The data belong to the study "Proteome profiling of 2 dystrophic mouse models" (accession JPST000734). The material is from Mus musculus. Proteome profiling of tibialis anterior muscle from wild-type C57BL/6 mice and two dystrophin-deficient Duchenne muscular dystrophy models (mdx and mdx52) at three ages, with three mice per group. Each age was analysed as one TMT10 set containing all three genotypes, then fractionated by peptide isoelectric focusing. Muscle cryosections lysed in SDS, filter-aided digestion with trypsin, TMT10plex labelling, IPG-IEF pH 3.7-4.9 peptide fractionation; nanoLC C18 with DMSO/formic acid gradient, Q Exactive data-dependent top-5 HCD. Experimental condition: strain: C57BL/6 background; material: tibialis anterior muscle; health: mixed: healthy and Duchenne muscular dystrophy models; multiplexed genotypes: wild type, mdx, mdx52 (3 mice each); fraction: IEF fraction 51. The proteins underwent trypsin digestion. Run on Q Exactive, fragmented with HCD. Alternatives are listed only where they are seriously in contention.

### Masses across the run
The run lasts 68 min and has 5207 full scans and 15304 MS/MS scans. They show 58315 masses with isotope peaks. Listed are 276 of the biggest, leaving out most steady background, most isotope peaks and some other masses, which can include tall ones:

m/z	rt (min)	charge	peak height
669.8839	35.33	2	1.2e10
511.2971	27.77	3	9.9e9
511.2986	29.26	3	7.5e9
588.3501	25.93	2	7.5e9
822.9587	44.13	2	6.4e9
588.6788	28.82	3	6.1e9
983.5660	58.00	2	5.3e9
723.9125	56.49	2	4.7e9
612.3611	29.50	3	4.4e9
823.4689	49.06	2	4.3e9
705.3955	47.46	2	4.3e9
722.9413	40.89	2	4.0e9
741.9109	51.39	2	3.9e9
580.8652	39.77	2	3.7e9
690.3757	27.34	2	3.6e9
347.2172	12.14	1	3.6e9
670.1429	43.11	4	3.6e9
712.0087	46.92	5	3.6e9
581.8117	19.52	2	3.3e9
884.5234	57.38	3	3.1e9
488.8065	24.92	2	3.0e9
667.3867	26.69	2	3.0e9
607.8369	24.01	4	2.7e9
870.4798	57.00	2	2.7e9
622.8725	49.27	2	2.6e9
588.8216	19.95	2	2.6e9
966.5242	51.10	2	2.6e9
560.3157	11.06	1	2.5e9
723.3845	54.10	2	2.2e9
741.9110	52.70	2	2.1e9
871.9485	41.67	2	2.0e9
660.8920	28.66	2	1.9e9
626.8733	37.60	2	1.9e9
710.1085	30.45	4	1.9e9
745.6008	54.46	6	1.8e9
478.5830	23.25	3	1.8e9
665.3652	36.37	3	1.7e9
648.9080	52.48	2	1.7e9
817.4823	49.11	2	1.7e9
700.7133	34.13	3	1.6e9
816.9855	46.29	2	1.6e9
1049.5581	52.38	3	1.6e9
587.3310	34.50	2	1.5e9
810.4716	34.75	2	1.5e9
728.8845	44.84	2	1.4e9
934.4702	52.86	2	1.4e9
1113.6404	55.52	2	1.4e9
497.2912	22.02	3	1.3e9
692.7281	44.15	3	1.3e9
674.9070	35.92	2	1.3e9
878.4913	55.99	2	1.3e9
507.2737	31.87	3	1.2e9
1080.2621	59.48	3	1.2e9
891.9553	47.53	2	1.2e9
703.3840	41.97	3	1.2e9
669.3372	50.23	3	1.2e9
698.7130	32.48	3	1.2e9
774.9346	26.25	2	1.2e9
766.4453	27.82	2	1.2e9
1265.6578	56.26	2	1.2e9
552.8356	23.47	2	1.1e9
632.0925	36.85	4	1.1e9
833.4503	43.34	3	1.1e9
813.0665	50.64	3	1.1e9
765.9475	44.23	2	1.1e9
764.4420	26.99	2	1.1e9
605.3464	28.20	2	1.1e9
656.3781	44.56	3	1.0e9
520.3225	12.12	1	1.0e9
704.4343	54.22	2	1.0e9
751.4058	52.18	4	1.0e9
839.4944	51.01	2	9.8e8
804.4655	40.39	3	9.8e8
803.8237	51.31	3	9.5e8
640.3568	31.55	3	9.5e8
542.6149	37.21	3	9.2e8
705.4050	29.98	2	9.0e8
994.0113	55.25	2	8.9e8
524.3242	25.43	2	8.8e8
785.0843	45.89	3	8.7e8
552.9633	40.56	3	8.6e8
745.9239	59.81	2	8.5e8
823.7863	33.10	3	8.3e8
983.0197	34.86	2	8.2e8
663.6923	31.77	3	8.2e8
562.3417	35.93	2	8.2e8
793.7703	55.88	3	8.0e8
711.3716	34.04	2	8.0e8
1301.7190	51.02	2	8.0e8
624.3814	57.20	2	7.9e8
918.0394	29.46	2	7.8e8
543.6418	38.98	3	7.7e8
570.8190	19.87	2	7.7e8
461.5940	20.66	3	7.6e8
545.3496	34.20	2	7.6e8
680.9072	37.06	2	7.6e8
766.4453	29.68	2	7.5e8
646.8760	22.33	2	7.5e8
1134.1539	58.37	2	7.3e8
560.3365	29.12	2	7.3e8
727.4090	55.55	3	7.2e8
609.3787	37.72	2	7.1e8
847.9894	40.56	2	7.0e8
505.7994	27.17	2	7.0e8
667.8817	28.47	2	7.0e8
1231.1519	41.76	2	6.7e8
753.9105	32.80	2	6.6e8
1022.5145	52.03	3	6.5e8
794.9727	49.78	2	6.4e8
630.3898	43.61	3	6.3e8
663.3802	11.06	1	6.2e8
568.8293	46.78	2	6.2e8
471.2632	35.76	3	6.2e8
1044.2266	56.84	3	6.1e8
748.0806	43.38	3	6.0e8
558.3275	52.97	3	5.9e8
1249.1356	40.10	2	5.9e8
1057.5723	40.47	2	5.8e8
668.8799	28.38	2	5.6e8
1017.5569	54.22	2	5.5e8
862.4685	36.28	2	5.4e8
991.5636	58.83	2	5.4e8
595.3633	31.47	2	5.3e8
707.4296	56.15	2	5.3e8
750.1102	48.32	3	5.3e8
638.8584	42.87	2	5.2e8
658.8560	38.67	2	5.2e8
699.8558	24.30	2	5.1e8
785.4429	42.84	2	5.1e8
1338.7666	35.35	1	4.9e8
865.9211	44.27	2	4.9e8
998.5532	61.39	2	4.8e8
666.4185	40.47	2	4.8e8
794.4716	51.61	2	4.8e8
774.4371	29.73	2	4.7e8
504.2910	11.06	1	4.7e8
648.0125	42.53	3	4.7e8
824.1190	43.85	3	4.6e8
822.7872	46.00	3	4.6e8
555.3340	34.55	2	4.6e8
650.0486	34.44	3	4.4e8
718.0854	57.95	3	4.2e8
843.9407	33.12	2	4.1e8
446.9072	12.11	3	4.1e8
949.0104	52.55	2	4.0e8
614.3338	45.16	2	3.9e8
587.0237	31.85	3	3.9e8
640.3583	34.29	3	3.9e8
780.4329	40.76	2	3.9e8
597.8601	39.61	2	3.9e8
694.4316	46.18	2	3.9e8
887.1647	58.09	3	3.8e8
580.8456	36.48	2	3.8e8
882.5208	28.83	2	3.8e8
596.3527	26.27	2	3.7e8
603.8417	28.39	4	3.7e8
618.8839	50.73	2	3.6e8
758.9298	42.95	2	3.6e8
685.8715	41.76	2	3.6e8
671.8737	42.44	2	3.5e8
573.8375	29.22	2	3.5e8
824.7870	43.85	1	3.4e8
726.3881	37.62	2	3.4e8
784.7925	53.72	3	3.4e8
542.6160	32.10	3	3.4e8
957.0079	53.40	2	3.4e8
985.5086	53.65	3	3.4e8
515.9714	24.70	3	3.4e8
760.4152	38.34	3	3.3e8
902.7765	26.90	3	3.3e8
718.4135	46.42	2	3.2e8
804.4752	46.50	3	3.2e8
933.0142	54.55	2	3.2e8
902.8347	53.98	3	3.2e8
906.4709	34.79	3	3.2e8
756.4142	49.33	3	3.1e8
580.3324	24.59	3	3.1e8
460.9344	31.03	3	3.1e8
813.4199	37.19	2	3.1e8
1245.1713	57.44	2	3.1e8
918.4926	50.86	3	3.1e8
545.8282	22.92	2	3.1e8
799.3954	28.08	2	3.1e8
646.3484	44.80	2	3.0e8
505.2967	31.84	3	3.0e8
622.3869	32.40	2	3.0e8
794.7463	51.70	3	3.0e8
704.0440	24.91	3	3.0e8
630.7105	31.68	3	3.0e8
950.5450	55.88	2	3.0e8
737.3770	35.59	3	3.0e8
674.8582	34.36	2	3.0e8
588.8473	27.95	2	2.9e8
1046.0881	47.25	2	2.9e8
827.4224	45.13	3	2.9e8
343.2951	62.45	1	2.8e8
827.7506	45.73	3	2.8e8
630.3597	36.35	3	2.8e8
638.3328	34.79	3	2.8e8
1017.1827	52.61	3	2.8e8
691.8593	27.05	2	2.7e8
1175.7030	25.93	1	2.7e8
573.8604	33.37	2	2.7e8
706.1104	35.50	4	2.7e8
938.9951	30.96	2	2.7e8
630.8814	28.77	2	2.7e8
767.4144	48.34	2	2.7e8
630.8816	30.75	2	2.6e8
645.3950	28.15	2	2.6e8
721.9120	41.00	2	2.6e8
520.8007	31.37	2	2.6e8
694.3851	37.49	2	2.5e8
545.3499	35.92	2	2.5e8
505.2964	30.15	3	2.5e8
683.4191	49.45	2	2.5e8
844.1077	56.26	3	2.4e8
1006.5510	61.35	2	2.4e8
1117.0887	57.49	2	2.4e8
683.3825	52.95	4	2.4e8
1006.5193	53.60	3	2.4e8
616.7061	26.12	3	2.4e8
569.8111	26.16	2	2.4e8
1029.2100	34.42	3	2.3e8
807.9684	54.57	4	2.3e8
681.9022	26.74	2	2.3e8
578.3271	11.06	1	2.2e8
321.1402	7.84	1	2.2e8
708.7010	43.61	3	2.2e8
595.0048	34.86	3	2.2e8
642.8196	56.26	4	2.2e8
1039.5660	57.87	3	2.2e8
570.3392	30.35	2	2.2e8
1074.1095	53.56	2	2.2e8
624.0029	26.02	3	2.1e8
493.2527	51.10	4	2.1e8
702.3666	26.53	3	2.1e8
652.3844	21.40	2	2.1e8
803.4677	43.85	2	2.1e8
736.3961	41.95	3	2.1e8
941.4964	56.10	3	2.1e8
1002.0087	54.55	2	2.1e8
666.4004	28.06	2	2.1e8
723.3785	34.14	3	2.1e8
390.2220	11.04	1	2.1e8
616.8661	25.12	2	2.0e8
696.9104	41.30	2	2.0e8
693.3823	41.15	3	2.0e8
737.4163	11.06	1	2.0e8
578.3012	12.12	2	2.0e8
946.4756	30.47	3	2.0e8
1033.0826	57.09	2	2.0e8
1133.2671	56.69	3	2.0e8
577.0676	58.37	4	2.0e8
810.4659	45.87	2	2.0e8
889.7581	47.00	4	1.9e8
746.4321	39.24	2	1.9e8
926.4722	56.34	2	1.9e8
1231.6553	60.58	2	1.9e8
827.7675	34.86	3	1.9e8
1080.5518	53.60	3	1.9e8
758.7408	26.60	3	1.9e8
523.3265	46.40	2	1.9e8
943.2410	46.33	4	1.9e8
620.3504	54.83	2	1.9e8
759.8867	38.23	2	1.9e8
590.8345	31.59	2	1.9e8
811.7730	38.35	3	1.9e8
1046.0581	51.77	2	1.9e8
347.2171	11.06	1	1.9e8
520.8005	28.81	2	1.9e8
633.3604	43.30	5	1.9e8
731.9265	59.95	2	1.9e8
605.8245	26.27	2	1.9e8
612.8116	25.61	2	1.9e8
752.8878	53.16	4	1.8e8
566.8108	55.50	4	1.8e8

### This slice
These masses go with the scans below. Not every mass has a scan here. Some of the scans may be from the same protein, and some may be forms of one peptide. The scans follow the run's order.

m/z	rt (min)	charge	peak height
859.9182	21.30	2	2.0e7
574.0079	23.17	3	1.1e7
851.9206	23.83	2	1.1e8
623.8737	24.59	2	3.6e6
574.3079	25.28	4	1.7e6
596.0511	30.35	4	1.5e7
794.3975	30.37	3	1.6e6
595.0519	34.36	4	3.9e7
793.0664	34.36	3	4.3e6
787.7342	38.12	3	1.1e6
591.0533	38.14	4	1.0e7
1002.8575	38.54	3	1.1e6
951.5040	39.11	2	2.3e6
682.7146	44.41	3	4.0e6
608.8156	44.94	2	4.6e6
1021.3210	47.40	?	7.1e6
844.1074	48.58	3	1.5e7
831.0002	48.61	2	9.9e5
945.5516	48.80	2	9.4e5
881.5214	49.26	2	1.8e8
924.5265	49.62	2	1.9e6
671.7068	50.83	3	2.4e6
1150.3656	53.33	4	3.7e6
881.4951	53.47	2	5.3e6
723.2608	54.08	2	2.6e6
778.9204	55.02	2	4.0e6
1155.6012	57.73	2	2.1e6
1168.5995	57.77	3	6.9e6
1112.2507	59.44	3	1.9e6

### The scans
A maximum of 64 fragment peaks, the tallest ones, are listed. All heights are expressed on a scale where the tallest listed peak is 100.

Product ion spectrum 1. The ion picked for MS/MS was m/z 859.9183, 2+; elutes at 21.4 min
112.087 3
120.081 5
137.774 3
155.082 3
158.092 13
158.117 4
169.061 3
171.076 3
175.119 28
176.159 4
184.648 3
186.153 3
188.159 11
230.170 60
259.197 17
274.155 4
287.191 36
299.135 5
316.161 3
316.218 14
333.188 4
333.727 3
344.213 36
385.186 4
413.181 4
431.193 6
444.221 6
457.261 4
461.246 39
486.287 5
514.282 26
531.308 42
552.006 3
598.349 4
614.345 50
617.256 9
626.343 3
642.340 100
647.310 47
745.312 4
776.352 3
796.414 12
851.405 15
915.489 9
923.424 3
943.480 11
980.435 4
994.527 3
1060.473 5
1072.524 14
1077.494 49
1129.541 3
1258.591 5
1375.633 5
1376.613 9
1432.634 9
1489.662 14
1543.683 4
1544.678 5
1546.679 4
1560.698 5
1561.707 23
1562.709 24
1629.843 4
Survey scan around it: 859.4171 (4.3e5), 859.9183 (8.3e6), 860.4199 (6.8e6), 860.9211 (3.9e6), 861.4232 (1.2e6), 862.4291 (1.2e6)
Interpretation: [+229.1629]-GGP[+15.9949]GQPGFEGEQGTR (probable, 90%)
Ion assignments: 175.119 [y1]; 333.188 [y3]; 461.246 [y4]; 647.310 [y6]; 776.352 [y7]; 923.424 [y8]; 980.435 [y9]; 1077.494 [y10]; 1375.633 [y13]; 1432.634 [y14]; 287.191 [b1]; 344.213 [b2]; 457.261 [b3]; 514.282 [b4]; 642.340 [b5]; 796.414 [b7]; 943.480 [b8]; 1072.524 [b9]; 1129.541 [b10]; 1258.591 [b11]; 158.092 [y1-NH3]; 316.161 [y3-NH3]; 444.221 [y4-NH3]; 1060.473 [y10-NH3]; 259.197 [a1]; 316.218 [a2]; 486.287 [a4]; 614.345 [a5]; 915.489 [a8]; 851.405 [precursor-NH3^2+]; 155.082 [int(PG)]; 171.076 [int(GP[+15.9949])]; 299.135 [int(P[+15.9949]GQ)]; 431.193 [int(PGFE)]; 617.256 [int(PGFEGE)]; 112.087 [imm(R-NH3)]; 120.081 [imm(F)]; 230.170 [intact tag]

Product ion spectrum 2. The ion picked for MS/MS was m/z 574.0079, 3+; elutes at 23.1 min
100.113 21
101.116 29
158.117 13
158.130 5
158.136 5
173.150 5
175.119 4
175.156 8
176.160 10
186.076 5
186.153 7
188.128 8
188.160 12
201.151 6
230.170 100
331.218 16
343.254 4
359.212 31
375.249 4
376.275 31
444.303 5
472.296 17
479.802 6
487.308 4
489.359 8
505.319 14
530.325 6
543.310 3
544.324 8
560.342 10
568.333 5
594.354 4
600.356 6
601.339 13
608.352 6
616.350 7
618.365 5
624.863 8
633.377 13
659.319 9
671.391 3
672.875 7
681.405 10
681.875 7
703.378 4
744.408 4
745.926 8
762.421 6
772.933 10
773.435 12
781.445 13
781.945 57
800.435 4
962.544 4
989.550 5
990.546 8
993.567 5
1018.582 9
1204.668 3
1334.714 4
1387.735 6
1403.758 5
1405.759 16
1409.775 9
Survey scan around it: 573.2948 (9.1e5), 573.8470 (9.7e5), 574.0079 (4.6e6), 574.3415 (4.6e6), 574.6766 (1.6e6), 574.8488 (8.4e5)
Interpretation: [+229.1629]-ELEK[+229.1629]EQEK[+229.1629] (secure, 99%)
Ion assignments: 376.275 [y1]; 505.319 [y2]; 633.377 [y3]; 762.421 [y4]; 560.342 [y5^2+]; 624.863 [y6^2+]; 681.405 [y7^2+]; 359.212 [b1]; 472.296 [b2]; 601.339 [b3]; 479.802 [b4^2+]; 544.324 [b5^2+]; 608.352 [b6^2+]; 672.875 [b7^2+]; 487.308 [y2-H2O]; 616.350 [y3-NH3]; 744.408 [y4-H2O]; 331.218 [a1]; 444.303 [a2]; 568.333 [precursor-NH3^3+]; 230.170 [intact tag]

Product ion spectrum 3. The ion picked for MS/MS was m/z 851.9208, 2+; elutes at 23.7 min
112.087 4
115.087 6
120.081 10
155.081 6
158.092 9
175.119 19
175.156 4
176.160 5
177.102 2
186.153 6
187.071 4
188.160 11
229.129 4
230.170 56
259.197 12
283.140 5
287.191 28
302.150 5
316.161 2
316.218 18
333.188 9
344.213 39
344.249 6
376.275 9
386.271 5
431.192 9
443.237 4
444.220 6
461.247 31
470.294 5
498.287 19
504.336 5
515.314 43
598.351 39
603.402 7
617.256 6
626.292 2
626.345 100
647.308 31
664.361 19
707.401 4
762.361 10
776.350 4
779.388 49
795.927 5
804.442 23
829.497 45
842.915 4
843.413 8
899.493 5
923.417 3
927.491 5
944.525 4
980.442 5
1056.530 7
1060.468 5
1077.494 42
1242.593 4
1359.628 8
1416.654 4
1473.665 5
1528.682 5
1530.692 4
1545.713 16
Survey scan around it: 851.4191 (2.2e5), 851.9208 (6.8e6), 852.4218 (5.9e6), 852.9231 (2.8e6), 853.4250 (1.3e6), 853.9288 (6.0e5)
Compared with scan 1, the neutral mass is about 16.00 Da lighter. The peaks in common include scan 1's y1, y3, y4, y6, y7, y8, y9 and y10. Moved by the same mass: scan 1's b4 to 498.287, b5 to 626.345, b8 to 927.491, b9 to 1056.530, b11 to 1242.593.
Interpretation: [+229.1629]-GGPGQPGFEGEQGTR (secure, 99%)
Ion assignments: 175.119 [y1]; 333.188 [y3]; 461.247 [y4]; 647.308 [y6]; 776.350 [y7]; 923.417 [y8]; 980.442 [y9]; 1077.494 [y10]; 1359.628 [y13]; 1416.654 [y14]; 287.191 [b1]; 344.213 [b2]; 498.287 [b4]; 626.345 [b5]; 927.491 [b8]; 1056.530 [b9]; 1242.593 [b11]; 158.092 [y1-NH3]; 316.161 [y3-NH3]; 443.237 [y4-H2O]; 444.220 [y4-NH3]; 1060.468 [y10-NH3]; 259.197 [a1]; 316.218 [a2]; 470.294 [a4]; 598.351 [a5]; 899.493 [a8]; 842.915 [precursor-H2O^2+]; 843.413 [precursor-NH3^2+]; 155.081 [int(GP)]; 187.071 [int(EG)]; 283.140 [int(PGQ)]; 302.150 [int(PGF)]; 431.192 [int(PGFE)]; 617.256 [int(PGFEGE)]; 112.087 [imm(R-NH3)]; 120.081 [imm(F)]; 230.170 [intact tag]

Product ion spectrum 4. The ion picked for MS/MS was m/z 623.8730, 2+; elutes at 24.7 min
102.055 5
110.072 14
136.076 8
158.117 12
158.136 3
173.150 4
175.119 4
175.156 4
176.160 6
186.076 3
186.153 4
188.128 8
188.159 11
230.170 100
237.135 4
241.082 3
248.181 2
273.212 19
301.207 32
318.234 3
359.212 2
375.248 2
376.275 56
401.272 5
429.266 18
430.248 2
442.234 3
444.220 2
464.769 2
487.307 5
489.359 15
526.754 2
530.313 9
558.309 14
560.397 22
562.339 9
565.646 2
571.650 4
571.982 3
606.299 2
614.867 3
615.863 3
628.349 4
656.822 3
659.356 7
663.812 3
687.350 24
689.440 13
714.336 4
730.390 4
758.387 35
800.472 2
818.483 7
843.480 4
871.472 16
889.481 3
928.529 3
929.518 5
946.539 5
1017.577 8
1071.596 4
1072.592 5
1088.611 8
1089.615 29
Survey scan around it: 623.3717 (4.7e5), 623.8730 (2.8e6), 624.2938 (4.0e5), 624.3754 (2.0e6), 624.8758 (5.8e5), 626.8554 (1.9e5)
Interpretation: [+229.1629]-AQEEALK[+229.1629] (favoured, 80%); [+229.1629]-AQEEAIK[+229.1629] (outside chance, 15%)
The I/L forms fit the peaks equally well.
Ion assignments (best match): 376.275 [y1]; 489.359 [y2]; 560.397 [y3]; 689.440 [y4]; 818.483 [y5]; 946.539 [y6]; 301.207 [b1]; 429.266 [b2]; 558.309 [b3]; 687.350 [b4]; 758.387 [b5]; 871.472 [b6]; 800.472 [y5-H2O]; 928.529 [y6-H2O]; 929.518 [y6-NH3]; 464.769 [y6-H2O^2+]; 273.212 [a1]; 401.272 [a2]; 530.313 [a3]; 659.356 [a4]; 730.390 [a5]; 843.480 [a6]; 614.867 [precursor-H2O^2+]; 102.055 [imm(E)]; 230.170 [intact tag]

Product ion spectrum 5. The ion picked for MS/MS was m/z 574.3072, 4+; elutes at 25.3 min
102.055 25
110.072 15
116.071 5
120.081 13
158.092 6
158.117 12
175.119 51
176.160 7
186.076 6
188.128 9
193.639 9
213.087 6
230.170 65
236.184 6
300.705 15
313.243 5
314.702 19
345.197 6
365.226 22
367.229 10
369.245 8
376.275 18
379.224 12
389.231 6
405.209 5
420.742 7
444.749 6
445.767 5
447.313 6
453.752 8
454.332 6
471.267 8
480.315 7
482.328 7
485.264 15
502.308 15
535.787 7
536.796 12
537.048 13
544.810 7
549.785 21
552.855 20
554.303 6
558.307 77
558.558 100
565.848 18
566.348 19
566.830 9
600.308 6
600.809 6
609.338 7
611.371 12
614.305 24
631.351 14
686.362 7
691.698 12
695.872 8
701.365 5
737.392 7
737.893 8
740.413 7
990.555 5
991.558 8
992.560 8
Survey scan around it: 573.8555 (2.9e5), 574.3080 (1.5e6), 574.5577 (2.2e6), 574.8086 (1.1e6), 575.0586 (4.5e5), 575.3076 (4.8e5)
Interpretation: [+229.1629]-RIEEM[+15.9949]EEELQK[+229.1629]TER (secure, 99%)
Ion assignments: 175.119 [y1]; 405.209 [y3]; 445.767 [y5^2+]; 502.308 [y6^2+]; 566.830 [y7^2+]; 631.351 [y8^2+]; 695.872 [y9^2+]; 193.639 [b1^2+]; 314.702 [b3^2+]; 379.224 [b4^2+]; 158.092 [y1-NH3]; 482.328 [b2-NH3]; 611.371 [b3-NH3]; 740.413 [b4-NH3]; 558.307 [precursor-CH4SO^4+]; 102.055 [imm(E)]; 230.170 [intact tag]; 558.558 [precursor-CH4SO^4+ M+1]

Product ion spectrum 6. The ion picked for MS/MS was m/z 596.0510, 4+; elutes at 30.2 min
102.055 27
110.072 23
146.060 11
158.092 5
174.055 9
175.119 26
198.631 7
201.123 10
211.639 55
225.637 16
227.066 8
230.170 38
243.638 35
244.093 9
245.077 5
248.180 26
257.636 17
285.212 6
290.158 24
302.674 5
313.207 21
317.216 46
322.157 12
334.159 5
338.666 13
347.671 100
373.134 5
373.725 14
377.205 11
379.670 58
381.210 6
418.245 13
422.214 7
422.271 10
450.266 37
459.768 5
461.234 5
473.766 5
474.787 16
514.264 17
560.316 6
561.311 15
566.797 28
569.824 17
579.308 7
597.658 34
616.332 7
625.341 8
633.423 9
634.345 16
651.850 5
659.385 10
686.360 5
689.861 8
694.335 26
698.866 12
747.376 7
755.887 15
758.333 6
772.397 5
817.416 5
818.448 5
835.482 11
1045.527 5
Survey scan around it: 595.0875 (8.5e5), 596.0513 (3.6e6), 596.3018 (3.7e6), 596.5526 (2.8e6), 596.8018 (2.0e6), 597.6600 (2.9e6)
Interpretation: [+229.1629]-M[+15.9949]HEDINEEW[+3.9949]ISDK[+229.1629]TR (probable, 90%)
Ion assignments: 175.119 [y1]; 633.423 [y3]; 317.216 [y3^2+]; 835.482 [y5]; 418.245 [y5^2+]; 474.787 [y6^2+]; 569.824 [y7^2+]; 634.345 [y8^2+]; 698.866 [y9^2+]; 755.887 [y10^2+]; 377.205 [b1]; 514.264 [b2]; 257.636 [b2^2+]; 322.157 [b3^2+]; 758.333 [b4]; 379.670 [b4^2+]; 158.092 [y1-NH3]; 818.448 [y5-NH3]; 561.311 [y7-NH3^2+]; 625.341 [y8-H2O^2+]; 689.861 [y9-H2O^2+]; 747.376 [y10-NH3^2+]; 450.266 [b2-CH4SO]; 579.308 [b3-CH4SO]; 694.335 [b4-CH4SO]; 373.134 [int(NEE)]; 102.055 [imm(E)]; 110.072 [imm(H)]; 230.170 [intact tag]

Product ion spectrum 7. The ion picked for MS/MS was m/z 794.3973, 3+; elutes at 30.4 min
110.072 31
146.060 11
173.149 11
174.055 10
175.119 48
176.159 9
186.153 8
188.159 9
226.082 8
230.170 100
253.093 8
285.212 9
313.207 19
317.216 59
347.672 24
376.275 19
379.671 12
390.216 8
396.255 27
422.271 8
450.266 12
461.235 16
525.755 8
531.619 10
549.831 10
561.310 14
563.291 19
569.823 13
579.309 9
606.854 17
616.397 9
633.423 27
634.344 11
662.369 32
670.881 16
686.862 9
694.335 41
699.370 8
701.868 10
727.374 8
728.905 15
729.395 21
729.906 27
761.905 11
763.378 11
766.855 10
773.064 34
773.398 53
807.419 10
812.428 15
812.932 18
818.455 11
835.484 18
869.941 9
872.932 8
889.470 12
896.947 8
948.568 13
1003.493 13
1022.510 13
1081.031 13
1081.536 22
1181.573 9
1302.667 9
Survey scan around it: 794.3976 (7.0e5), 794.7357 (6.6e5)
The same neutral mass as scan 6, in a different charge state and at about the same time. Recurring here: that scan's b4^2+, y1, y3, y3^2+, y5, y7^2+ and y8^2+.
Interpretation: [+229.1629]-M[+15.9949]HEDINEEW[+3.9949]ISDK[+229.1629]TR (probable, 85%)
Ion assignments: 175.119 [y1]; 633.423 [y3]; 317.216 [y3^2+]; 835.484 [y5]; 948.568 [y6]; 569.823 [y7^2+]; 634.344 [y8^2+]; 812.428 [y11^2+]; 869.941 [y12^2+]; 379.671 [b4^2+]; 616.397 [y3-NH3]; 818.455 [y5-NH3]; 561.310 [y7-NH3^2+]; 450.266 [b2-CH4SO]; 579.309 [b3-CH4SO]; 694.335 [b4-CH4SO]; 807.419 [b5-CH4SO]; 773.064 [precursor-CH4SO^3+]; 110.072 [imm(H)]; 230.170 [intact tag]; 773.398 [precursor-CH4SO^3+ M+1]; 812.932 [y11^2+ M+1]

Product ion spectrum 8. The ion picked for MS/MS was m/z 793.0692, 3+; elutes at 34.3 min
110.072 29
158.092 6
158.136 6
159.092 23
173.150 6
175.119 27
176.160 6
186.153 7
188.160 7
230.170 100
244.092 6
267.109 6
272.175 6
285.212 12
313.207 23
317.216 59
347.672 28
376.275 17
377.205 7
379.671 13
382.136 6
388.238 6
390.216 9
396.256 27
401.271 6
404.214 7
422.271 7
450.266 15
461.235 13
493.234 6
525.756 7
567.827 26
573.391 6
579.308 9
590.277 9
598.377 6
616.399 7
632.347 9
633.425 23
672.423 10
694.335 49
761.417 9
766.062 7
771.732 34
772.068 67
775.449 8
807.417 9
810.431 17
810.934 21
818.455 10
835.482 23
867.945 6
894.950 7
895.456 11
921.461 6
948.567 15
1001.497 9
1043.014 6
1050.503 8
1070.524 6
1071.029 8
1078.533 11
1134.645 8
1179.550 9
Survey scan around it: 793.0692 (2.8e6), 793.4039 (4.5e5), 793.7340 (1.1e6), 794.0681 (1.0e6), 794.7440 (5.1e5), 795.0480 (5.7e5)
Against scan 7, the neutral mass is about 3.98 Da lighter. Recurring here: that scan's b4^2+, y1, y3, y3^2+, y5 and y6. Shifted by that mass, divided by the ion's charge: that scan's y7^2+ to 567.827, y8^2+ to 632.347, y11^2+ to 810.431, y12^2+ to 867.945.
Interpretation: [+229.1629]-M[+15.9949]HEDINEEWISDK[+229.1629]TR (secure, 99%)
Ion assignments: 175.119 [y1]; 633.425 [y3]; 317.216 [y3^2+]; 835.482 [y5]; 948.567 [y6]; 1134.645 [y7]; 567.827 [y7^2+]; 632.347 [y8^2+]; 810.431 [y11^2+]; 867.945 [y12^2+]; 377.205 [b1]; 379.671 [b4^2+]; 493.234 [b6^2+]; 158.092 [y1-NH3]; 616.399 [y3-NH3]; 818.455 [y5-NH3]; 450.266 [b2-CH4SO]; 579.308 [b3-CH4SO]; 694.335 [b4-CH4SO]; 807.417 [b5-CH4SO]; 921.461 [b6-CH4SO]; 1050.503 [b7-CH4SO]; 1179.550 [b8-CH4SO]; 771.732 [precursor-CH4SO^3+]; 382.136 [int(HED)]; 110.072 [imm(H)]; 159.092 [imm(W)]; 230.170 [intact tag]; 772.068 [precursor-CH4SO^3+ M+1]; 810.934 [y11^2+ M+1]

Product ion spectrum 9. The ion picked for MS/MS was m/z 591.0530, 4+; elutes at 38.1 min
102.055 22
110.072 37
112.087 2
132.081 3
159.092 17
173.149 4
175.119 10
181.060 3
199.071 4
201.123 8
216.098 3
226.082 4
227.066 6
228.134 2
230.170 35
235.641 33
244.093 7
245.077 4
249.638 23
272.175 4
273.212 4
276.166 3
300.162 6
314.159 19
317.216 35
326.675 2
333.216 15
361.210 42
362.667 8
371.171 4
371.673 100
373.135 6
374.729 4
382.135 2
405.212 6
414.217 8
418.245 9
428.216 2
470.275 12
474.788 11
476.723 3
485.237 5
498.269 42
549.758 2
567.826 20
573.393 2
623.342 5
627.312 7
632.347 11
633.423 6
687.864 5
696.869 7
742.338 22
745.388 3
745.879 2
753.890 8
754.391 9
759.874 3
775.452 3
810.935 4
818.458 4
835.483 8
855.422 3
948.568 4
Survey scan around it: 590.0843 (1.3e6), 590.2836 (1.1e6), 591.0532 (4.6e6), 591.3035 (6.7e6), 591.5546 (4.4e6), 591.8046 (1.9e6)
Relative to scan 8, this peptide measures about 16.00 Da lighter. Recurring here: that scan's y1, y3, y3^2+, y5, y6, y7^2+ and y8^2+. Moved by the same mass, divided by the ion's charge: that scan's b1 to 361.210, b4^2+ to 371.673, b6^2+ to 485.237.
Interpretation: [+229.1629]-MHEDINEEWISDK[+229.1629]TR (secure, 99%)
Ion assignments: 175.119 [y1]; 276.166 [y2]; 633.423 [y3]; 317.216 [y3^2+]; 374.729 [y4^2+]; 835.483 [y5]; 418.245 [y5^2+]; 948.568 [y6]; 474.788 [y6^2+]; 567.826 [y7^2+]; 632.347 [y8^2+]; 696.869 [y9^2+]; 753.890 [y10^2+]; 361.210 [b1]; 498.269 [b2]; 249.638 [b2^2+]; 627.312 [b3]; 314.159 [b3^2+]; 742.338 [b4]; 371.673 [b4^2+]; 855.422 [b5]; 428.216 [b5^2+]; 485.237 [b6^2+]; 549.758 [b7^2+]; 818.458 [y5-NH3]; 623.342 [y8-H2O^2+]; 687.864 [y9-H2O^2+]; 362.667 [b4-H2O^2+]; 476.723 [b6-NH3^2+]; 333.216 [a1]; 470.275 [a2]; 201.123 [int(IS)]; 216.098 [int(NE-CO)]; 226.082 [int(NE-H2O)]; 227.066 [int(ED-H2O)]; 228.134 [int(IN)]; 244.093 [int(NE)]; 245.077 [int(ED)]; 373.135 [int(NEE)]; 382.135 [int(HED)]; 102.055 [imm(E)]; 110.072 [imm(H)]; 112.087 [imm(R-NH3)]; 159.092 [imm(W)]; 230.170 [intact tag]; 754.391 [y10^2+ M+1]

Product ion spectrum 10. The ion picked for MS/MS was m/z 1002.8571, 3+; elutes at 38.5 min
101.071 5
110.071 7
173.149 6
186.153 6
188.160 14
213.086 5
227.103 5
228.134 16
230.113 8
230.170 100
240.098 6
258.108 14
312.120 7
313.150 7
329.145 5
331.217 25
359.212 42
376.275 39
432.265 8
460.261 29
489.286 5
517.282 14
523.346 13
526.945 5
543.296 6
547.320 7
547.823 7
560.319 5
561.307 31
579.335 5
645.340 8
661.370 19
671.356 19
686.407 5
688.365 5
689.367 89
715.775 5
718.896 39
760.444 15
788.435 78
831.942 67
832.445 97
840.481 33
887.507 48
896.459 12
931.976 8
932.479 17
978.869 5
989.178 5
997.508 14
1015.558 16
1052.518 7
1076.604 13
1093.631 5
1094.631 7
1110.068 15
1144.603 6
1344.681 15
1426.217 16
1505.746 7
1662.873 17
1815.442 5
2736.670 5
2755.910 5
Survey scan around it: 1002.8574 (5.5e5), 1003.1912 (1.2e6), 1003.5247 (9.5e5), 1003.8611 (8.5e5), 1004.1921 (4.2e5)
Interpretation: [+229.1629]-ETTQVVQEAEPESGAQPRPGYFK[+229.1629] (secure, 99%)
Ion assignments: 376.275 [y1]; 523.346 [y2]; 686.407 [y3]; 840.481 [y5]; 1093.631 [y7]; 547.320 [y7^2+]; 718.896 [y11^2+]; 1662.873 [y13]; 831.942 [y13^2+]; 896.459 [y14^2+]; 931.976 [y15^2+]; 1110.068 [y18^2+]; 359.212 [b1]; 460.261 [b2]; 561.307 [b3]; 689.367 [b4]; 788.435 [b5]; 887.507 [b6]; 1015.558 [b7]; 1144.603 [b8]; 1344.681 [b10]; 1076.604 [y7-NH3]; 543.296 [b3-H2O]; 671.356 [b4-H2O]; 331.217 [a1]; 432.265 [a2]; 661.370 [a4]; 760.444 [a5]; 227.103 [int(EP)]; 228.134 [int(QV)]; 230.113 [int(TQ)]; 240.098 [int(QE-H2O)]; 258.108 [int(QE)]; 329.145 [int(QEA)]; 101.071 [imm(Q)]; 230.170 [intact tag]; 547.823 [y7^2+ M+1]; 832.445 [y13^2+ M+1]; 932.479 [y15^2+ M+1]

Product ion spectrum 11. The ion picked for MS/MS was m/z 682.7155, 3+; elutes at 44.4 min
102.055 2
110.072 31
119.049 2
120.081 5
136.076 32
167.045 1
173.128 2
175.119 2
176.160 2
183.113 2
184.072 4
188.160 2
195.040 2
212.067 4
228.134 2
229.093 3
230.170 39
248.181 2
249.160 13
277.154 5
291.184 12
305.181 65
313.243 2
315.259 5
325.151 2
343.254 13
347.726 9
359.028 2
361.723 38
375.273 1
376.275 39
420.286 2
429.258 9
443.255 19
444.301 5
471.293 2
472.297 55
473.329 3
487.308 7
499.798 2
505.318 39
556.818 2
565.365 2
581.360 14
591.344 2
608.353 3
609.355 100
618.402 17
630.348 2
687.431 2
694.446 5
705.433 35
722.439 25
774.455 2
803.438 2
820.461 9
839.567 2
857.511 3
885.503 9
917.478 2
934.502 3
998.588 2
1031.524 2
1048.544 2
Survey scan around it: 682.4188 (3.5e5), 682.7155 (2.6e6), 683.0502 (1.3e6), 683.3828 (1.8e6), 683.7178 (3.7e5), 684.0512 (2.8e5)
Interpretation: [+229.1629]-LEHLYLNNN[+0.9840]SIEK[+229.1629] (secure, 99%)
Ion assignments: 376.275 [y1]; 505.318 [y2]; 618.402 [y3]; 705.433 [y4]; 820.461 [y5]; 934.502 [y6]; 1048.544 [y7]; 343.254 [b1]; 472.297 [b2]; 609.355 [b3]; 305.181 [b3^2+]; 722.439 [b4]; 361.723 [b4^2+]; 885.503 [b5]; 443.255 [b5^2+]; 998.588 [b6]; 499.798 [b6^2+]; 556.818 [b7^2+]; 487.308 [y2-H2O]; 803.438 [y5-NH3]; 917.478 [y6-NH3]; 1031.524 [y7-NH3]; 591.344 [b3-H2O]; 315.259 [a1]; 444.301 [a2]; 581.360 [a3]; 694.446 [a4]; 857.511 [a5]; 228.134 [int(LN)]; 229.093 [int(NN)]; 249.160 [int(LY-CO)]; 277.154 [int(LY)]; 102.055 [imm(E)]; 110.072 [imm(H)]; 136.076 [imm(Y)]; 230.170 [intact tag]

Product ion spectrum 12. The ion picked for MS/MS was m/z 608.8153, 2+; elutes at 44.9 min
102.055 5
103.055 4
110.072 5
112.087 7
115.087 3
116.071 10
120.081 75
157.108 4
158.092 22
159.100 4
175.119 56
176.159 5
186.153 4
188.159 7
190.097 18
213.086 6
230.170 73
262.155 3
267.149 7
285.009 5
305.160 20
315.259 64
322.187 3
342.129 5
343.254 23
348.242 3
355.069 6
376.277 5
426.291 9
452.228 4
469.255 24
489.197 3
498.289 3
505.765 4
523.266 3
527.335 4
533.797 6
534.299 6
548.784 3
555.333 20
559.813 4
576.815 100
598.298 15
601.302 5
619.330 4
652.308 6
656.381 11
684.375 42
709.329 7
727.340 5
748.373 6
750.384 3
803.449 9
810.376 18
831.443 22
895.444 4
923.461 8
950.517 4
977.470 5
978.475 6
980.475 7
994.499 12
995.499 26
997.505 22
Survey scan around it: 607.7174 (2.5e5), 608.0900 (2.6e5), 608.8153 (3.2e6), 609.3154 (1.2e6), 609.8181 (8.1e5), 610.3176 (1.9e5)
Interpretation: [+229.1629]-IM[+15.9949]EEFFR (uncertain, 50%); [+229.1629]-LM[+15.9949]EEFFR (uncertain, 50%)
The I/L forms fit the peaks equally well.
Ion assignments (best match): 175.119 [y1]; 322.187 [y2]; 469.255 [y3]; 598.298 [y4]; 727.340 [y5]; 343.254 [b1]; 619.330 [b3]; 748.373 [b4]; 895.444 [b5]; 157.108 [y1-H2O]; 158.092 [y1-NH3]; 305.160 [y2-NH3]; 452.228 [y3-NH3]; 709.329 [y5-H2O]; 810.376 [y6-CH4SO]; 426.291 [b2-CH4SO]; 555.333 [b3-CH4SO]; 684.375 [b4-CH4SO]; 831.443 [b5-CH4SO]; 315.259 [a1]; 576.815 [precursor-CH4SO^2+]; 102.055 [imm(E)]; 112.087 [imm(R-NH3)]; 120.081 [imm(F)]; 230.170 [intact tag]

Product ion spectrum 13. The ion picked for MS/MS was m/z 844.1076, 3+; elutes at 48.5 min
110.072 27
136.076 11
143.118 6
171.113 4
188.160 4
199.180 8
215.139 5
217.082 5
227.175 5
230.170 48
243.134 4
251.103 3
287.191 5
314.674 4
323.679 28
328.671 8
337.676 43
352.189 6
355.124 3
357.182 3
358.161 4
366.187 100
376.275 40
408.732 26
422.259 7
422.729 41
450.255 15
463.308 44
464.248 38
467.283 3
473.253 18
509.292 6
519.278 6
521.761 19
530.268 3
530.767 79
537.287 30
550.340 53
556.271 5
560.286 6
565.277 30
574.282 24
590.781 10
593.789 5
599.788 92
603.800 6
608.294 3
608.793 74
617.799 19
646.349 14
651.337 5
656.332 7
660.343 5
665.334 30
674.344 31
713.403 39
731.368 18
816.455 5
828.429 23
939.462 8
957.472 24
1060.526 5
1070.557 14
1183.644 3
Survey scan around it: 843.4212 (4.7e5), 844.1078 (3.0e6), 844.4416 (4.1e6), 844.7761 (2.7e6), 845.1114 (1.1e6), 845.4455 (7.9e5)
Interpretation: [+229.1629]-GYSHGLTDSSLLLEDYSSK[+229.1629] (secure, 99%)
Ion assignments: 376.275 [y1]; 463.308 [y2]; 550.340 [y3]; 713.403 [y4]; 828.429 [y5]; 957.472 [y6]; 1070.557 [y7]; 1183.644 [y8]; 287.191 [b1]; 450.255 [b2]; 537.287 [b3]; 674.344 [b4]; 337.676 [b4^2+]; 731.368 [b5]; 366.187 [b5^2+]; 422.729 [b6^2+]; 473.253 [b7^2+]; 1060.526 [b8]; 530.767 [b8^2+]; 574.282 [b9^2+]; 617.799 [b10^2+]; 939.462 [y6-H2O]; 519.278 [b3-H2O]; 656.332 [b4-H2O]; 328.671 [b4-H2O^2+]; 357.182 [b5-H2O^2+]; 464.248 [b7-H2O^2+]; 521.761 [b8-H2O^2+]; 565.277 [b9-H2O^2+]; 608.793 [b10-H2O^2+]; 665.334 [b11-H2O^2+]; 422.259 [a2]; 509.292 [a3]; 646.349 [a4]; 143.118 [int(GL-CO)]; 171.113 [int(GL)]; 199.180 [int(LL-CO)]; 215.139 [int(LT)]; 217.082 [int(TD)]; 227.175 [int(LL)]; 243.134 [int(LE)]; 251.103 [int(YS)]; 358.161 [int(LED)]; 110.072 [imm(H)]; 136.076 [imm(Y)]; 230.170 [intact tag]

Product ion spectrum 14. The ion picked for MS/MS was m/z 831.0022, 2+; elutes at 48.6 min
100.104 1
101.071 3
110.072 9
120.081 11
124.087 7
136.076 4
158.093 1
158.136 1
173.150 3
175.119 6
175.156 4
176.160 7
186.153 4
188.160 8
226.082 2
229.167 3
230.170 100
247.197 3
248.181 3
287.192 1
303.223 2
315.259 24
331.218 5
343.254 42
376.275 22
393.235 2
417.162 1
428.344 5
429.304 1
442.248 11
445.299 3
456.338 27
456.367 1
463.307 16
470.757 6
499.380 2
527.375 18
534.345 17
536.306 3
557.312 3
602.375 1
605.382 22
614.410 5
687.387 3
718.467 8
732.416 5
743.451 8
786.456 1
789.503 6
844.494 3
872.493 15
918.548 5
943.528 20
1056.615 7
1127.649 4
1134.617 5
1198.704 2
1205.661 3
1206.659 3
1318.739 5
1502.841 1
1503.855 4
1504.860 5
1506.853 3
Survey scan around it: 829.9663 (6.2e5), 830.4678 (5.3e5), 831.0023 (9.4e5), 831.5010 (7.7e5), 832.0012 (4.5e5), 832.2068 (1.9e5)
Interpretation: [+229.1629]-LLASEEAIAASK[+229.1629] (probable, 90%)
Ion assignments: 376.275 [y1]; 463.307 [y2]; 534.345 [y3]; 605.382 [y4]; 718.467 [y5]; 789.503 [y6]; 918.548 [y7]; 1134.617 [y9]; 1205.661 [y10]; 1318.739 [y11]; 343.254 [b1]; 456.338 [b2]; 527.375 [b3]; 614.410 [b4]; 743.451 [b5]; 872.493 [b6]; 943.528 [b7]; 1056.615 [b8]; 1127.649 [b9]; 445.299 [y2-H2O]; 315.259 [a1]; 428.344 [a2]; 499.380 [a3]; 844.494 [a6]; 417.162 [int(ASEE)]; 230.170 [intact tag]; 1206.659 [y10 M+1]

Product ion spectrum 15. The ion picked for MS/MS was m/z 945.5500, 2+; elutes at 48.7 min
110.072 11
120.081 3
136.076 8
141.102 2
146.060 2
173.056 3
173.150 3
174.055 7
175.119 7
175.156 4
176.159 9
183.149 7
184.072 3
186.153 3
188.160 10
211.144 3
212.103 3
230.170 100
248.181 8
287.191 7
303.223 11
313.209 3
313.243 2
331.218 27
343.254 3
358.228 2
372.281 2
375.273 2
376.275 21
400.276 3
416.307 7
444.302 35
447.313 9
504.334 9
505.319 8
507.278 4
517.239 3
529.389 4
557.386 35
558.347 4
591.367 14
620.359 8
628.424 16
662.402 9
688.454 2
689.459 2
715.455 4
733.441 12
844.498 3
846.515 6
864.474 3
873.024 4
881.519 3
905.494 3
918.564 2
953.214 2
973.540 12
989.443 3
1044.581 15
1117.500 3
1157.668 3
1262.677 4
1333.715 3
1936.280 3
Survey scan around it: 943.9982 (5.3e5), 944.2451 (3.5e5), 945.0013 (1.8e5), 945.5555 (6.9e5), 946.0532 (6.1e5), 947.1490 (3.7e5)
Interpretation: [+229.1629]-TLLASEEAIAASK[+229.1629]Q (secure, 99%)
Ion assignments: 504.334 [y2]; 591.367 [y3]; 662.402 [y4]; 733.441 [y5]; 1262.677 [y10]; 1333.715 [y11]; 331.218 [b1]; 444.302 [b2]; 557.386 [b3]; 628.424 [b4]; 715.455 [b5]; 844.498 [b6]; 973.540 [b7]; 1044.581 [b8]; 1157.668 [b9]; 303.223 [a1]; 416.307 [a2]; 529.389 [a3]; 230.170 [intact tag]

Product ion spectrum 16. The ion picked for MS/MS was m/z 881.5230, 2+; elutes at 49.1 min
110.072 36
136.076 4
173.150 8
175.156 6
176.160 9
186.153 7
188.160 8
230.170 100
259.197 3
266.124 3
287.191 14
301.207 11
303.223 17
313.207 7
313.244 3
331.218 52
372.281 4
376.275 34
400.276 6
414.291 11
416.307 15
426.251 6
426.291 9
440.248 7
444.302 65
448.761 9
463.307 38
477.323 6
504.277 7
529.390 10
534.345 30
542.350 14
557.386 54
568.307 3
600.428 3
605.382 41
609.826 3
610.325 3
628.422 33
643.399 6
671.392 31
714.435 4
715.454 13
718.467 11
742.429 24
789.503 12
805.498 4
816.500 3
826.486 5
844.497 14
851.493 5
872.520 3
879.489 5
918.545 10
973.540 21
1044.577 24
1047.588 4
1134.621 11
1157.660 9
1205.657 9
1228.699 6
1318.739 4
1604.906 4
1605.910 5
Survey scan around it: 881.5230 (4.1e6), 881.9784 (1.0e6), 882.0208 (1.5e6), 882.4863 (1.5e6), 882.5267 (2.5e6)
Relative to scan 14, this peptide measures about 101.04 Da heavier. Recurring here: that scan's y3, y4, y5, y6, y7, y9, y10 and y11. Shifted by that mass: that scan's b1 to 444.302 (b2 here), b2 to 557.386 (b3 here), b3 to 628.422 (b4 here), b4 to 715.454 (b5 here), b5 to 844.497 (b6 here).
Interpretation: [+229.1629]-TLLASEEAIAASK[+229.1629] (secure, 99%)
Ion assignments: 376.275 [y1]; 463.307 [y2]; 534.345 [y3]; 605.382 [y4]; 718.467 [y5]; 789.503 [y6]; 918.545 [y7]; 1047.588 [y8]; 1134.621 [y9]; 1205.657 [y10]; 1318.739 [y11]; 331.218 [b1]; 444.302 [b2]; 557.386 [b3]; 628.422 [b4]; 715.454 [b5]; 844.497 [b6]; 973.540 [b7]; 1044.577 [b8]; 1157.660 [b9]; 1228.699 [b10]; 426.291 [b2-H2O]; 826.486 [b6-H2O]; 303.223 [a1]; 416.307 [a2]; 529.390 [a3]; 600.428 [a4]; 816.500 [a6]; 872.520 [precursor-H2O^2+]; 230.170 [intact tag]

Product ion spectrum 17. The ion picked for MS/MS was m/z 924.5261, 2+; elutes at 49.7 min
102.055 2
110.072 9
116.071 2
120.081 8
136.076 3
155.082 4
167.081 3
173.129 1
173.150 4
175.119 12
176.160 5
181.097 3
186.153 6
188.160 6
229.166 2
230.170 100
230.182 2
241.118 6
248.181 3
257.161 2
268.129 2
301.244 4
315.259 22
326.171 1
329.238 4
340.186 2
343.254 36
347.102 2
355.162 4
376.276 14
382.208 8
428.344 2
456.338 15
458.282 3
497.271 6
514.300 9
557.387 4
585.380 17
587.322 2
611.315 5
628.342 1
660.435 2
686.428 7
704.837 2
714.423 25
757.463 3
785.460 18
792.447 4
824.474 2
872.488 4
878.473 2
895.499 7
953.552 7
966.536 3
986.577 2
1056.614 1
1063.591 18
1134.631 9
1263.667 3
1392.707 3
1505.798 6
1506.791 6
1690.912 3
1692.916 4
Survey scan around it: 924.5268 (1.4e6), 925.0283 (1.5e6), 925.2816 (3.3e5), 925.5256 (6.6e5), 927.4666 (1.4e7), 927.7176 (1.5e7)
Interpretation: [+229.1629]-IIEEAPAPGINPE[+14.0157]VR (probable, 90%)
Ion assignments: 175.119 [y1]; 514.300 [y4]; 628.342 [y5]; 895.499 [y8]; 966.536 [y9]; 1063.591 [y10]; 1134.631 [y11]; 1263.667 [y12]; 1392.707 [y13]; 1505.798 [y14]; 343.254 [b1]; 456.338 [b2]; 585.380 [b3]; 714.423 [b4]; 785.460 [b5]; 953.552 [b7]; 257.161 [y2-NH3]; 497.271 [y4-NH3]; 611.315 [y5-NH3]; 878.473 [y8-NH3]; 315.259 [a1]; 428.344 [a2]; 557.387 [a3]; 686.428 [a4]; 757.463 [a5]; 155.082 [int(PG)]; 241.118 [int(PE[+14.0157])]; 340.186 [int(PE[+14.0157]V)]; 355.162 [int(NPE[+14.0157])]; 382.208 [int(PGIN)]; 102.055 [imm(E)]; 230.170 [intact tag]; 1506.791 [y14 M+1]

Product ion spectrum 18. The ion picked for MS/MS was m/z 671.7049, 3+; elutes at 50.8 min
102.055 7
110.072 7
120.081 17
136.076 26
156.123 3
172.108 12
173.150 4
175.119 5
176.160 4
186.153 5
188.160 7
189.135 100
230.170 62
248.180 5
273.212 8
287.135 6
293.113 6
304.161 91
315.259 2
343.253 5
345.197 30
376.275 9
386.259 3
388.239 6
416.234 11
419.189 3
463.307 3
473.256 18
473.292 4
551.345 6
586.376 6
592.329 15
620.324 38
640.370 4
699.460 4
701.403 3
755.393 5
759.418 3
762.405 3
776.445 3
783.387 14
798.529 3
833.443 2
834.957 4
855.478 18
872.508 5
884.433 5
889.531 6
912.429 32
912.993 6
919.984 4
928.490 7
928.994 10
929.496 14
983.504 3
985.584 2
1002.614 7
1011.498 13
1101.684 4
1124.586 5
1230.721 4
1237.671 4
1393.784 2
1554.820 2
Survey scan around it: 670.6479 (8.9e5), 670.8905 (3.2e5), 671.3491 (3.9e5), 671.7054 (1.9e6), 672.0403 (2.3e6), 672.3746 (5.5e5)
Interpretation: [+229.1629]-DAGFYEVILK[+229.1629]DDR[+14.0157] (probable, 85%)
Ion assignments: 189.135 [y1]; 304.161 [y2]; 419.189 [y3]; 776.445 [y4]; 889.531 [y5]; 1002.614 [y6]; 1101.684 [y7]; 551.345 [y7^2+]; 1230.721 [y8]; 1393.784 [y9]; 834.957 [y12^2+]; 345.197 [b1]; 416.234 [b2]; 473.256 [b3]; 620.324 [b4]; 783.387 [b5]; 912.429 [b6]; 1011.498 [b7]; 1124.586 [b8]; 1237.671 [b9]; 855.478 [b11^2+]; 912.993 [b12^2+]; 172.108 [y1-NH3]; 287.135 [y2-NH3]; 759.418 [y4-NH3]; 872.508 [y5-NH3]; 985.584 [y6-NH3]; 388.239 [a2]; 592.329 [a4]; 755.393 [a5]; 884.433 [a6]; 983.504 [a7]; 293.113 [int(YE)]; 473.292 [int(K[+229.1629]D)]; 586.376 [int(LK[+229.1629]D)]; 699.460 [int(ILK[+229.1629]D)]; 701.403 [int(LK[+229.1629]DD)]; 102.055 [imm(E)]; 120.081 [imm(F)]; 136.076 [imm(Y)]; 230.170 [intact tag]

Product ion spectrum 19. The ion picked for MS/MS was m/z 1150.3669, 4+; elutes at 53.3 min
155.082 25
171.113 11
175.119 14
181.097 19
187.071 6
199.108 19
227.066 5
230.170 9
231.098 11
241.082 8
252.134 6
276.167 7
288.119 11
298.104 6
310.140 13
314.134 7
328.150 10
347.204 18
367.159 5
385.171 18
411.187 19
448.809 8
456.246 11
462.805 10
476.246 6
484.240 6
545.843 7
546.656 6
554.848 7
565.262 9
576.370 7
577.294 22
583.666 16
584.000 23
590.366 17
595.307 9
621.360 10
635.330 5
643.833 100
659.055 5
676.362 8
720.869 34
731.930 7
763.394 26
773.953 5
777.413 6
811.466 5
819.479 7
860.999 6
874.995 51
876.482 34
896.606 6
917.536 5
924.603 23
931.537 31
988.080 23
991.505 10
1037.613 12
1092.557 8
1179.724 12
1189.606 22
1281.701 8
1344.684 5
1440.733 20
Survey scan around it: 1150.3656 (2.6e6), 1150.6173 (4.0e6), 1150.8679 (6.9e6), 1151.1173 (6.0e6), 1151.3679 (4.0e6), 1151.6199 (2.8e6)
Interpretation: [+229.1629]-LK[+229.1629]SHPSAPWTGQIIVTEEEPTEGVIPGPPTDLSVTEATR (secure, 99%)
Ion assignments: 175.119 [y1]; 276.167 [y2]; 347.204 [y3]; 476.246 [y4]; 577.294 [y5]; 676.362 [y6]; 763.394 [y7]; 876.482 [y8]; 991.505 [y9]; 1092.557 [y10]; 1189.606 [y11]; 595.307 [y11^2+]; 643.833 [y12^2+]; 1440.733 [y14]; 720.869 [y14^2+]; 777.413 [y15^2+]; 924.603 [b4]; 462.805 [b4^2+]; 554.848 [b6^2+]; 1179.724 [b7]; 590.366 [b7^2+]; 731.930 [b9^2+]; 874.995 [b12^2+]; 583.666 [b12^3+]; 931.537 [b13^2+]; 621.360 [b13^3+]; 988.080 [b14^2+]; 659.055 [b14^3+]; 1037.613 [b15^2+]; 1281.701 [b19^2+]; 545.843 [b6-H2O^2+]; 896.606 [a4]; 155.082 [int(PG)]; 171.113 [int(PT-CO)]; 181.097 [int(PT-H2O)]; 187.071 [int(EG)]; 199.108 [int(PT)]; 231.098 [int(TE)]; 252.134 [int(PGP)]; 288.119 [int(TEG)]; 310.140 [int(EPT-H2O)]; 314.134 [int(PTD)]; 328.150 [int(EPT)]; 385.171 [int(PTEG)]; 411.187 [int(PPTD)]; 484.240 [int(PTEGV)]; 565.262 [int(PGPPTD)]; 230.170 [intact tag]; 584.000 [b12^3+ M+1]

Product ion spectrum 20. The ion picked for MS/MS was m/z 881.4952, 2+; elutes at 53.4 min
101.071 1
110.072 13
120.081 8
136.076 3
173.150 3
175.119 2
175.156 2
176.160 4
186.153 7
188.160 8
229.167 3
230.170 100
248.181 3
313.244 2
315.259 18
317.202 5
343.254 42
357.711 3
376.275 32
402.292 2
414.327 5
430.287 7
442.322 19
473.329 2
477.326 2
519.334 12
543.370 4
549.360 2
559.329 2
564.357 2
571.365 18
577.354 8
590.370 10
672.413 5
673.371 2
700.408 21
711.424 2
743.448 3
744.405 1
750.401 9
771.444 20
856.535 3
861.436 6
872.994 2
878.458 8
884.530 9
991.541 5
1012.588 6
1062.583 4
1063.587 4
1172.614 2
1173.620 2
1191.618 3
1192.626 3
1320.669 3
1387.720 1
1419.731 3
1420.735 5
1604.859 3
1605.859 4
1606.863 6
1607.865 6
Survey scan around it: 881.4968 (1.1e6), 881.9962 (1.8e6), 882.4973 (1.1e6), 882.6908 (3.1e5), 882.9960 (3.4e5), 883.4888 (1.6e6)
Interpretation: [+229.1629]-LVEEAIQC[+57.0215]AE[+14.0157]K[+229.1629] (probable, 90%)
Ion assignments: 376.275 [y1]; 519.334 [y2]; 590.370 [y3]; 750.401 [y4]; 878.458 [y5]; 991.541 [y6]; 1062.583 [y7]; 1191.618 [y8]; 1320.669 [y9]; 1419.731 [y10]; 343.254 [b1]; 442.322 [b2]; 571.365 [b3]; 700.408 [b4]; 771.444 [b5]; 884.530 [b6]; 1012.588 [b7]; 1172.614 [b8]; 861.436 [y5-NH3]; 1173.620 [y8-H2O]; 315.259 [a1]; 414.327 [a2]; 543.370 [a3]; 672.413 [a4]; 743.448 [a5]; 856.535 [a6]; 101.071 [imm(Q)]; 230.170 [intact tag]; 1063.587 [y7 M+1]; 1192.626 [y8 M+1]; 1420.735 [y10 M+1]

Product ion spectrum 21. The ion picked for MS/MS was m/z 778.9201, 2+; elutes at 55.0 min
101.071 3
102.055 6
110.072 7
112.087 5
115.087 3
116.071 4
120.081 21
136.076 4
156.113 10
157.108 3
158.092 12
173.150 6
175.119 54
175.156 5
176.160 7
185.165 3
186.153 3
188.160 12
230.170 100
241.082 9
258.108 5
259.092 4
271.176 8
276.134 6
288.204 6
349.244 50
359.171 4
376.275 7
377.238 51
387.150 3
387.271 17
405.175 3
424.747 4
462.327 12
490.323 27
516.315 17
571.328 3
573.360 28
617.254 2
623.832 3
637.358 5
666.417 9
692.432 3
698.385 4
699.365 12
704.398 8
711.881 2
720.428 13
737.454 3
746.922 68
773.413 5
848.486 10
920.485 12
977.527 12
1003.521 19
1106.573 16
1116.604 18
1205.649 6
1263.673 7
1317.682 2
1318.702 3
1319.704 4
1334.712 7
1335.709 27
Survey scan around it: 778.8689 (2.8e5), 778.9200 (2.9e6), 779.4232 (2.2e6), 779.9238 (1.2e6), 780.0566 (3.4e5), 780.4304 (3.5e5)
Interpretation: [+229.1629]-FLM[+15.9949]FQEEVLR (secure, 99%)
Ion assignments: 175.119 [y1]; 288.204 [y2]; 387.271 [y3]; 516.315 [y4]; 773.413 [y6]; 920.485 [y7]; 377.238 [b1]; 490.323 [b2]; 637.358 [b3]; 157.108 [y1-H2O]; 158.092 [y1-NH3]; 271.176 [y2-NH3]; 1003.521 [y8-CH4SO]; 1116.604 [y9-CH4SO]; 573.360 [b3-CH4SO]; 720.428 [b4-CH4SO]; 848.486 [b5-CH4SO]; 977.527 [b6-CH4SO]; 1106.573 [b7-CH4SO]; 349.244 [a1]; 462.327 [a2]; 746.922 [precursor-CH4SO^2+]; 387.150 [int(QEE)]; 405.175 [int(FQE)]; 101.071 [imm(Q)]; 102.055 [imm(E)]; 112.087 [imm(R-NH3)]; 120.081 [imm(F)]; 230.170 [intact tag]

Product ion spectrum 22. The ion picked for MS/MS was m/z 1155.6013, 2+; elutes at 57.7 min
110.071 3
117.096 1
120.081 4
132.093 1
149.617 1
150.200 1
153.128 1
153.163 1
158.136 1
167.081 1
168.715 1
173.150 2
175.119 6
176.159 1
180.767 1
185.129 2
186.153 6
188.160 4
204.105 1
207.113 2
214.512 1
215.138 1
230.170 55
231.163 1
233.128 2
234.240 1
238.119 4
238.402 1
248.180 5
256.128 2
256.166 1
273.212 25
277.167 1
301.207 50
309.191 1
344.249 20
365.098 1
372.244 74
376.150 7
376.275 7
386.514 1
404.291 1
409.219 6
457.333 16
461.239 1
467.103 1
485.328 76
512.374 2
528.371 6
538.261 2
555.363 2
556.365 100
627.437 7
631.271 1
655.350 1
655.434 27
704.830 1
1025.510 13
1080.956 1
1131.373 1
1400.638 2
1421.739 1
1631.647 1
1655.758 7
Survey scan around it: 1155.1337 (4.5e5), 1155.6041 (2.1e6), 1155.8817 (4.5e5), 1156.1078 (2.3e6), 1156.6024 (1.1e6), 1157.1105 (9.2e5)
Interpretation: [+229.1629]-AAIAVPSAPYDITC[+57.0215]LESFR (secure, 99%)
Ion assignments: 175.119 [y1]; 409.219 [y3]; 538.261 [y4]; 1025.510 [y8]; 1655.758 [y14]; 301.207 [b1]; 372.244 [b2]; 485.328 [b3]; 556.365 [b4]; 655.434 [b5]; 273.212 [a1]; 344.249 [a2]; 457.333 [a3]; 528.371 [a4]; 627.437 [a5]; 185.129 [int(AI)]; 215.138 [int(IT)]; 238.119 [int(PSA-H2O)]; 256.128 [int(PSA)]; 256.166 [int(AIA)]; 376.150 [int(PYD)]; 631.271 [int(PSAPYD)]; 120.081 [imm(F)]; 230.170 [intact tag]

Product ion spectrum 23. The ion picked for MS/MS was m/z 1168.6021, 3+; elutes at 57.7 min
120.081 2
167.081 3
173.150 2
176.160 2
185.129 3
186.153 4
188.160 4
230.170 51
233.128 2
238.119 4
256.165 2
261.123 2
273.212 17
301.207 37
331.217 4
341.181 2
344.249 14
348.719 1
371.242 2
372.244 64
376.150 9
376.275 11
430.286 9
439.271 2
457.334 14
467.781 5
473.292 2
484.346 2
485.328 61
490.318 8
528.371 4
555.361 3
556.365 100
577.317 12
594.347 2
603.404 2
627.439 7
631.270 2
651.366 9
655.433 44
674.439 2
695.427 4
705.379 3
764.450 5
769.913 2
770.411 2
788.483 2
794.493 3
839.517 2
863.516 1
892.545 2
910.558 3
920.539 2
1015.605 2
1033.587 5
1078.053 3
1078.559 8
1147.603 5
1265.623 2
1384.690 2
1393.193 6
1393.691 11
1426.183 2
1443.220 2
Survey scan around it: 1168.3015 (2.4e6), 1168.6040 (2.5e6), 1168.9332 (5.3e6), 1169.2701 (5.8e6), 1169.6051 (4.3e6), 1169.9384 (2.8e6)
Interpretation: [+229.1629]-AAIAVPSAPYDITC[+57.0215]LESFRDSM[+15.9949]VLGW[+31.9898]K[+229.1629] (outside chance, 35%)
Ion assignments: 376.275 [y1]; 594.347 [y2]; 651.366 [y3]; 764.450 [y4]; 863.516 [y5]; 301.207 [b1]; 372.244 [b2]; 485.328 [b3]; 556.365 [b4]; 655.433 [b5]; 839.517 [b7]; 910.558 [b8]; 577.317 [y2-NH3]; 1033.587 [y7-CH4SO]; 892.545 [b8-H2O]; 273.212 [a1]; 344.249 [a2]; 457.334 [a3]; 528.371 [a4]; 627.439 [a5]; 185.129 [int(AI)]; 233.128 [int(PY-CO)]; 256.165 [int(AIA)]; 261.123 [int(PY)]; 376.150 [int(PYD)]; 631.270 [int(PSAPYD)]; 120.081 [imm(F)]; 230.170 [intact tag]

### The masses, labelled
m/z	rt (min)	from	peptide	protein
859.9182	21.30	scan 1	[+229.1629]-GGP[+15.9949]GQPGFEGEQGTR	Col6a3
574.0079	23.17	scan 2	[+229.1629]-ELEK[+229.1629]EQEK[+229.1629]	Prrc2c
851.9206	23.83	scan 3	[+229.1629]-GGPGQPGFEGEQGTR	Col6a3
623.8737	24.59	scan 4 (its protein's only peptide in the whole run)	[+229.1629]-AQEEALK[+229.1629] (I or L uncertain)	Mipep (or a close relative) (rests on one peptide)
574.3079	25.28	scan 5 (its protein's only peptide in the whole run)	[+229.1629]-RIEEM[+15.9949]EEELQK[+229.1629]TER	Mia3 (rests on one peptide)
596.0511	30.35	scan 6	[+229.1629]-M[+15.9949]HEDINEEW[+3.9949]ISDK[+229.1629]TR	Ndufs1
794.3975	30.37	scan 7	[+229.1629]-M[+15.9949]HEDINEEW[+3.9949]ISDK[+229.1629]TR	Ndufs1
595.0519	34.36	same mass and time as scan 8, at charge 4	[+229.1629]-M[+15.9949]HEDINEEWISDK[+229.1629]TR	Ndufs1
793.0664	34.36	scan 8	[+229.1629]-M[+15.9949]HEDINEEWISDK[+229.1629]TR	Ndufs1
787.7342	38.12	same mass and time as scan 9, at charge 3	[+229.1629]-MHEDINEEWISDK[+229.1629]TR	Ndufs1
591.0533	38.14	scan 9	[+229.1629]-MHEDINEEWISDK[+229.1629]TR	Ndufs1
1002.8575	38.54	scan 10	[+229.1629]-ETTQVVQEAEPESGAQPRPGYFK[+229.1629]	Prrc2c
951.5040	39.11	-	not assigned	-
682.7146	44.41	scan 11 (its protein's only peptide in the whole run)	[+229.1629]-LEHLYLNNN[+0.9840]SIEK[+229.1629]	Prelp (rests on one peptide)
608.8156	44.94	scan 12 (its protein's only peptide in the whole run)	[+229.1629]-IM[+15.9949]EEFFR (I or L uncertain)	Pde4d (or a close relative) (rests on one peptide)
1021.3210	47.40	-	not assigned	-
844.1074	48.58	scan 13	[+229.1629]-GYSHGLTDSSLLLEDYSSK[+229.1629]	Myom1
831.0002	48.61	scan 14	[+229.1629]-LLASEEAIAASK[+229.1629]	Myom1
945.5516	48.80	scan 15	[+229.1629]-TLLASEEAIAASK[+229.1629]Q	Myom1
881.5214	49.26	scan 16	[+229.1629]-TLLASEEAIAASK[+229.1629]	Myom1
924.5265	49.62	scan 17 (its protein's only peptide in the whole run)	[+229.1629]-IIEEAPAPGINPE[+14.0157]VR	Mccc1 (rests on one peptide)
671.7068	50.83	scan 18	[+229.1629]-DAGFYEVILK[+229.1629]DDR[+14.0157]	Myom1
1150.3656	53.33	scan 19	[+229.1629]-LK[+229.1629]SHPSAPWTGQIIVTEEEPTEGVIPGPPTDLSVTEATR	Myom1
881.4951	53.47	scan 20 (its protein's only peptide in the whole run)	[+229.1629]-LVEEAIQC[+57.0215]AE[+14.0157]K[+229.1629]	Echs1 (rests on one peptide)
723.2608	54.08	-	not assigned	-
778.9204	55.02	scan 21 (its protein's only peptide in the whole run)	[+229.1629]-FLM[+15.9949]FQEEVLR	Ascc1 (rests on one peptide)
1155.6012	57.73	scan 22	[+229.1629]-AAIAVPSAPYDITC[+57.0215]LESFR	a variant or close relative of Myom1
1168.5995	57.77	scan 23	[+229.1629]-AAIAVPSAPYDITC[+57.0215]LESFRDSM[+15.9949]VLGW[+31.9898]K[+229.1629] (only a guess)	a variant or close relative of Myom1, if the peptide is right
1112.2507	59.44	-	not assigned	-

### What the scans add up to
- Scans 2 and 10: 2 peptides of Protein PRRC2C (Prrc2c, Q3TLH4). These scans cover residues 525-532 and 616-638 of its 2846 residues.
- Scans 13, 14, 15, 16, 18, 19 and 22: 7 peptides of Myomesin-1 (Myom1, Q62234) or of its close relatives. Scan 23 may belong here too.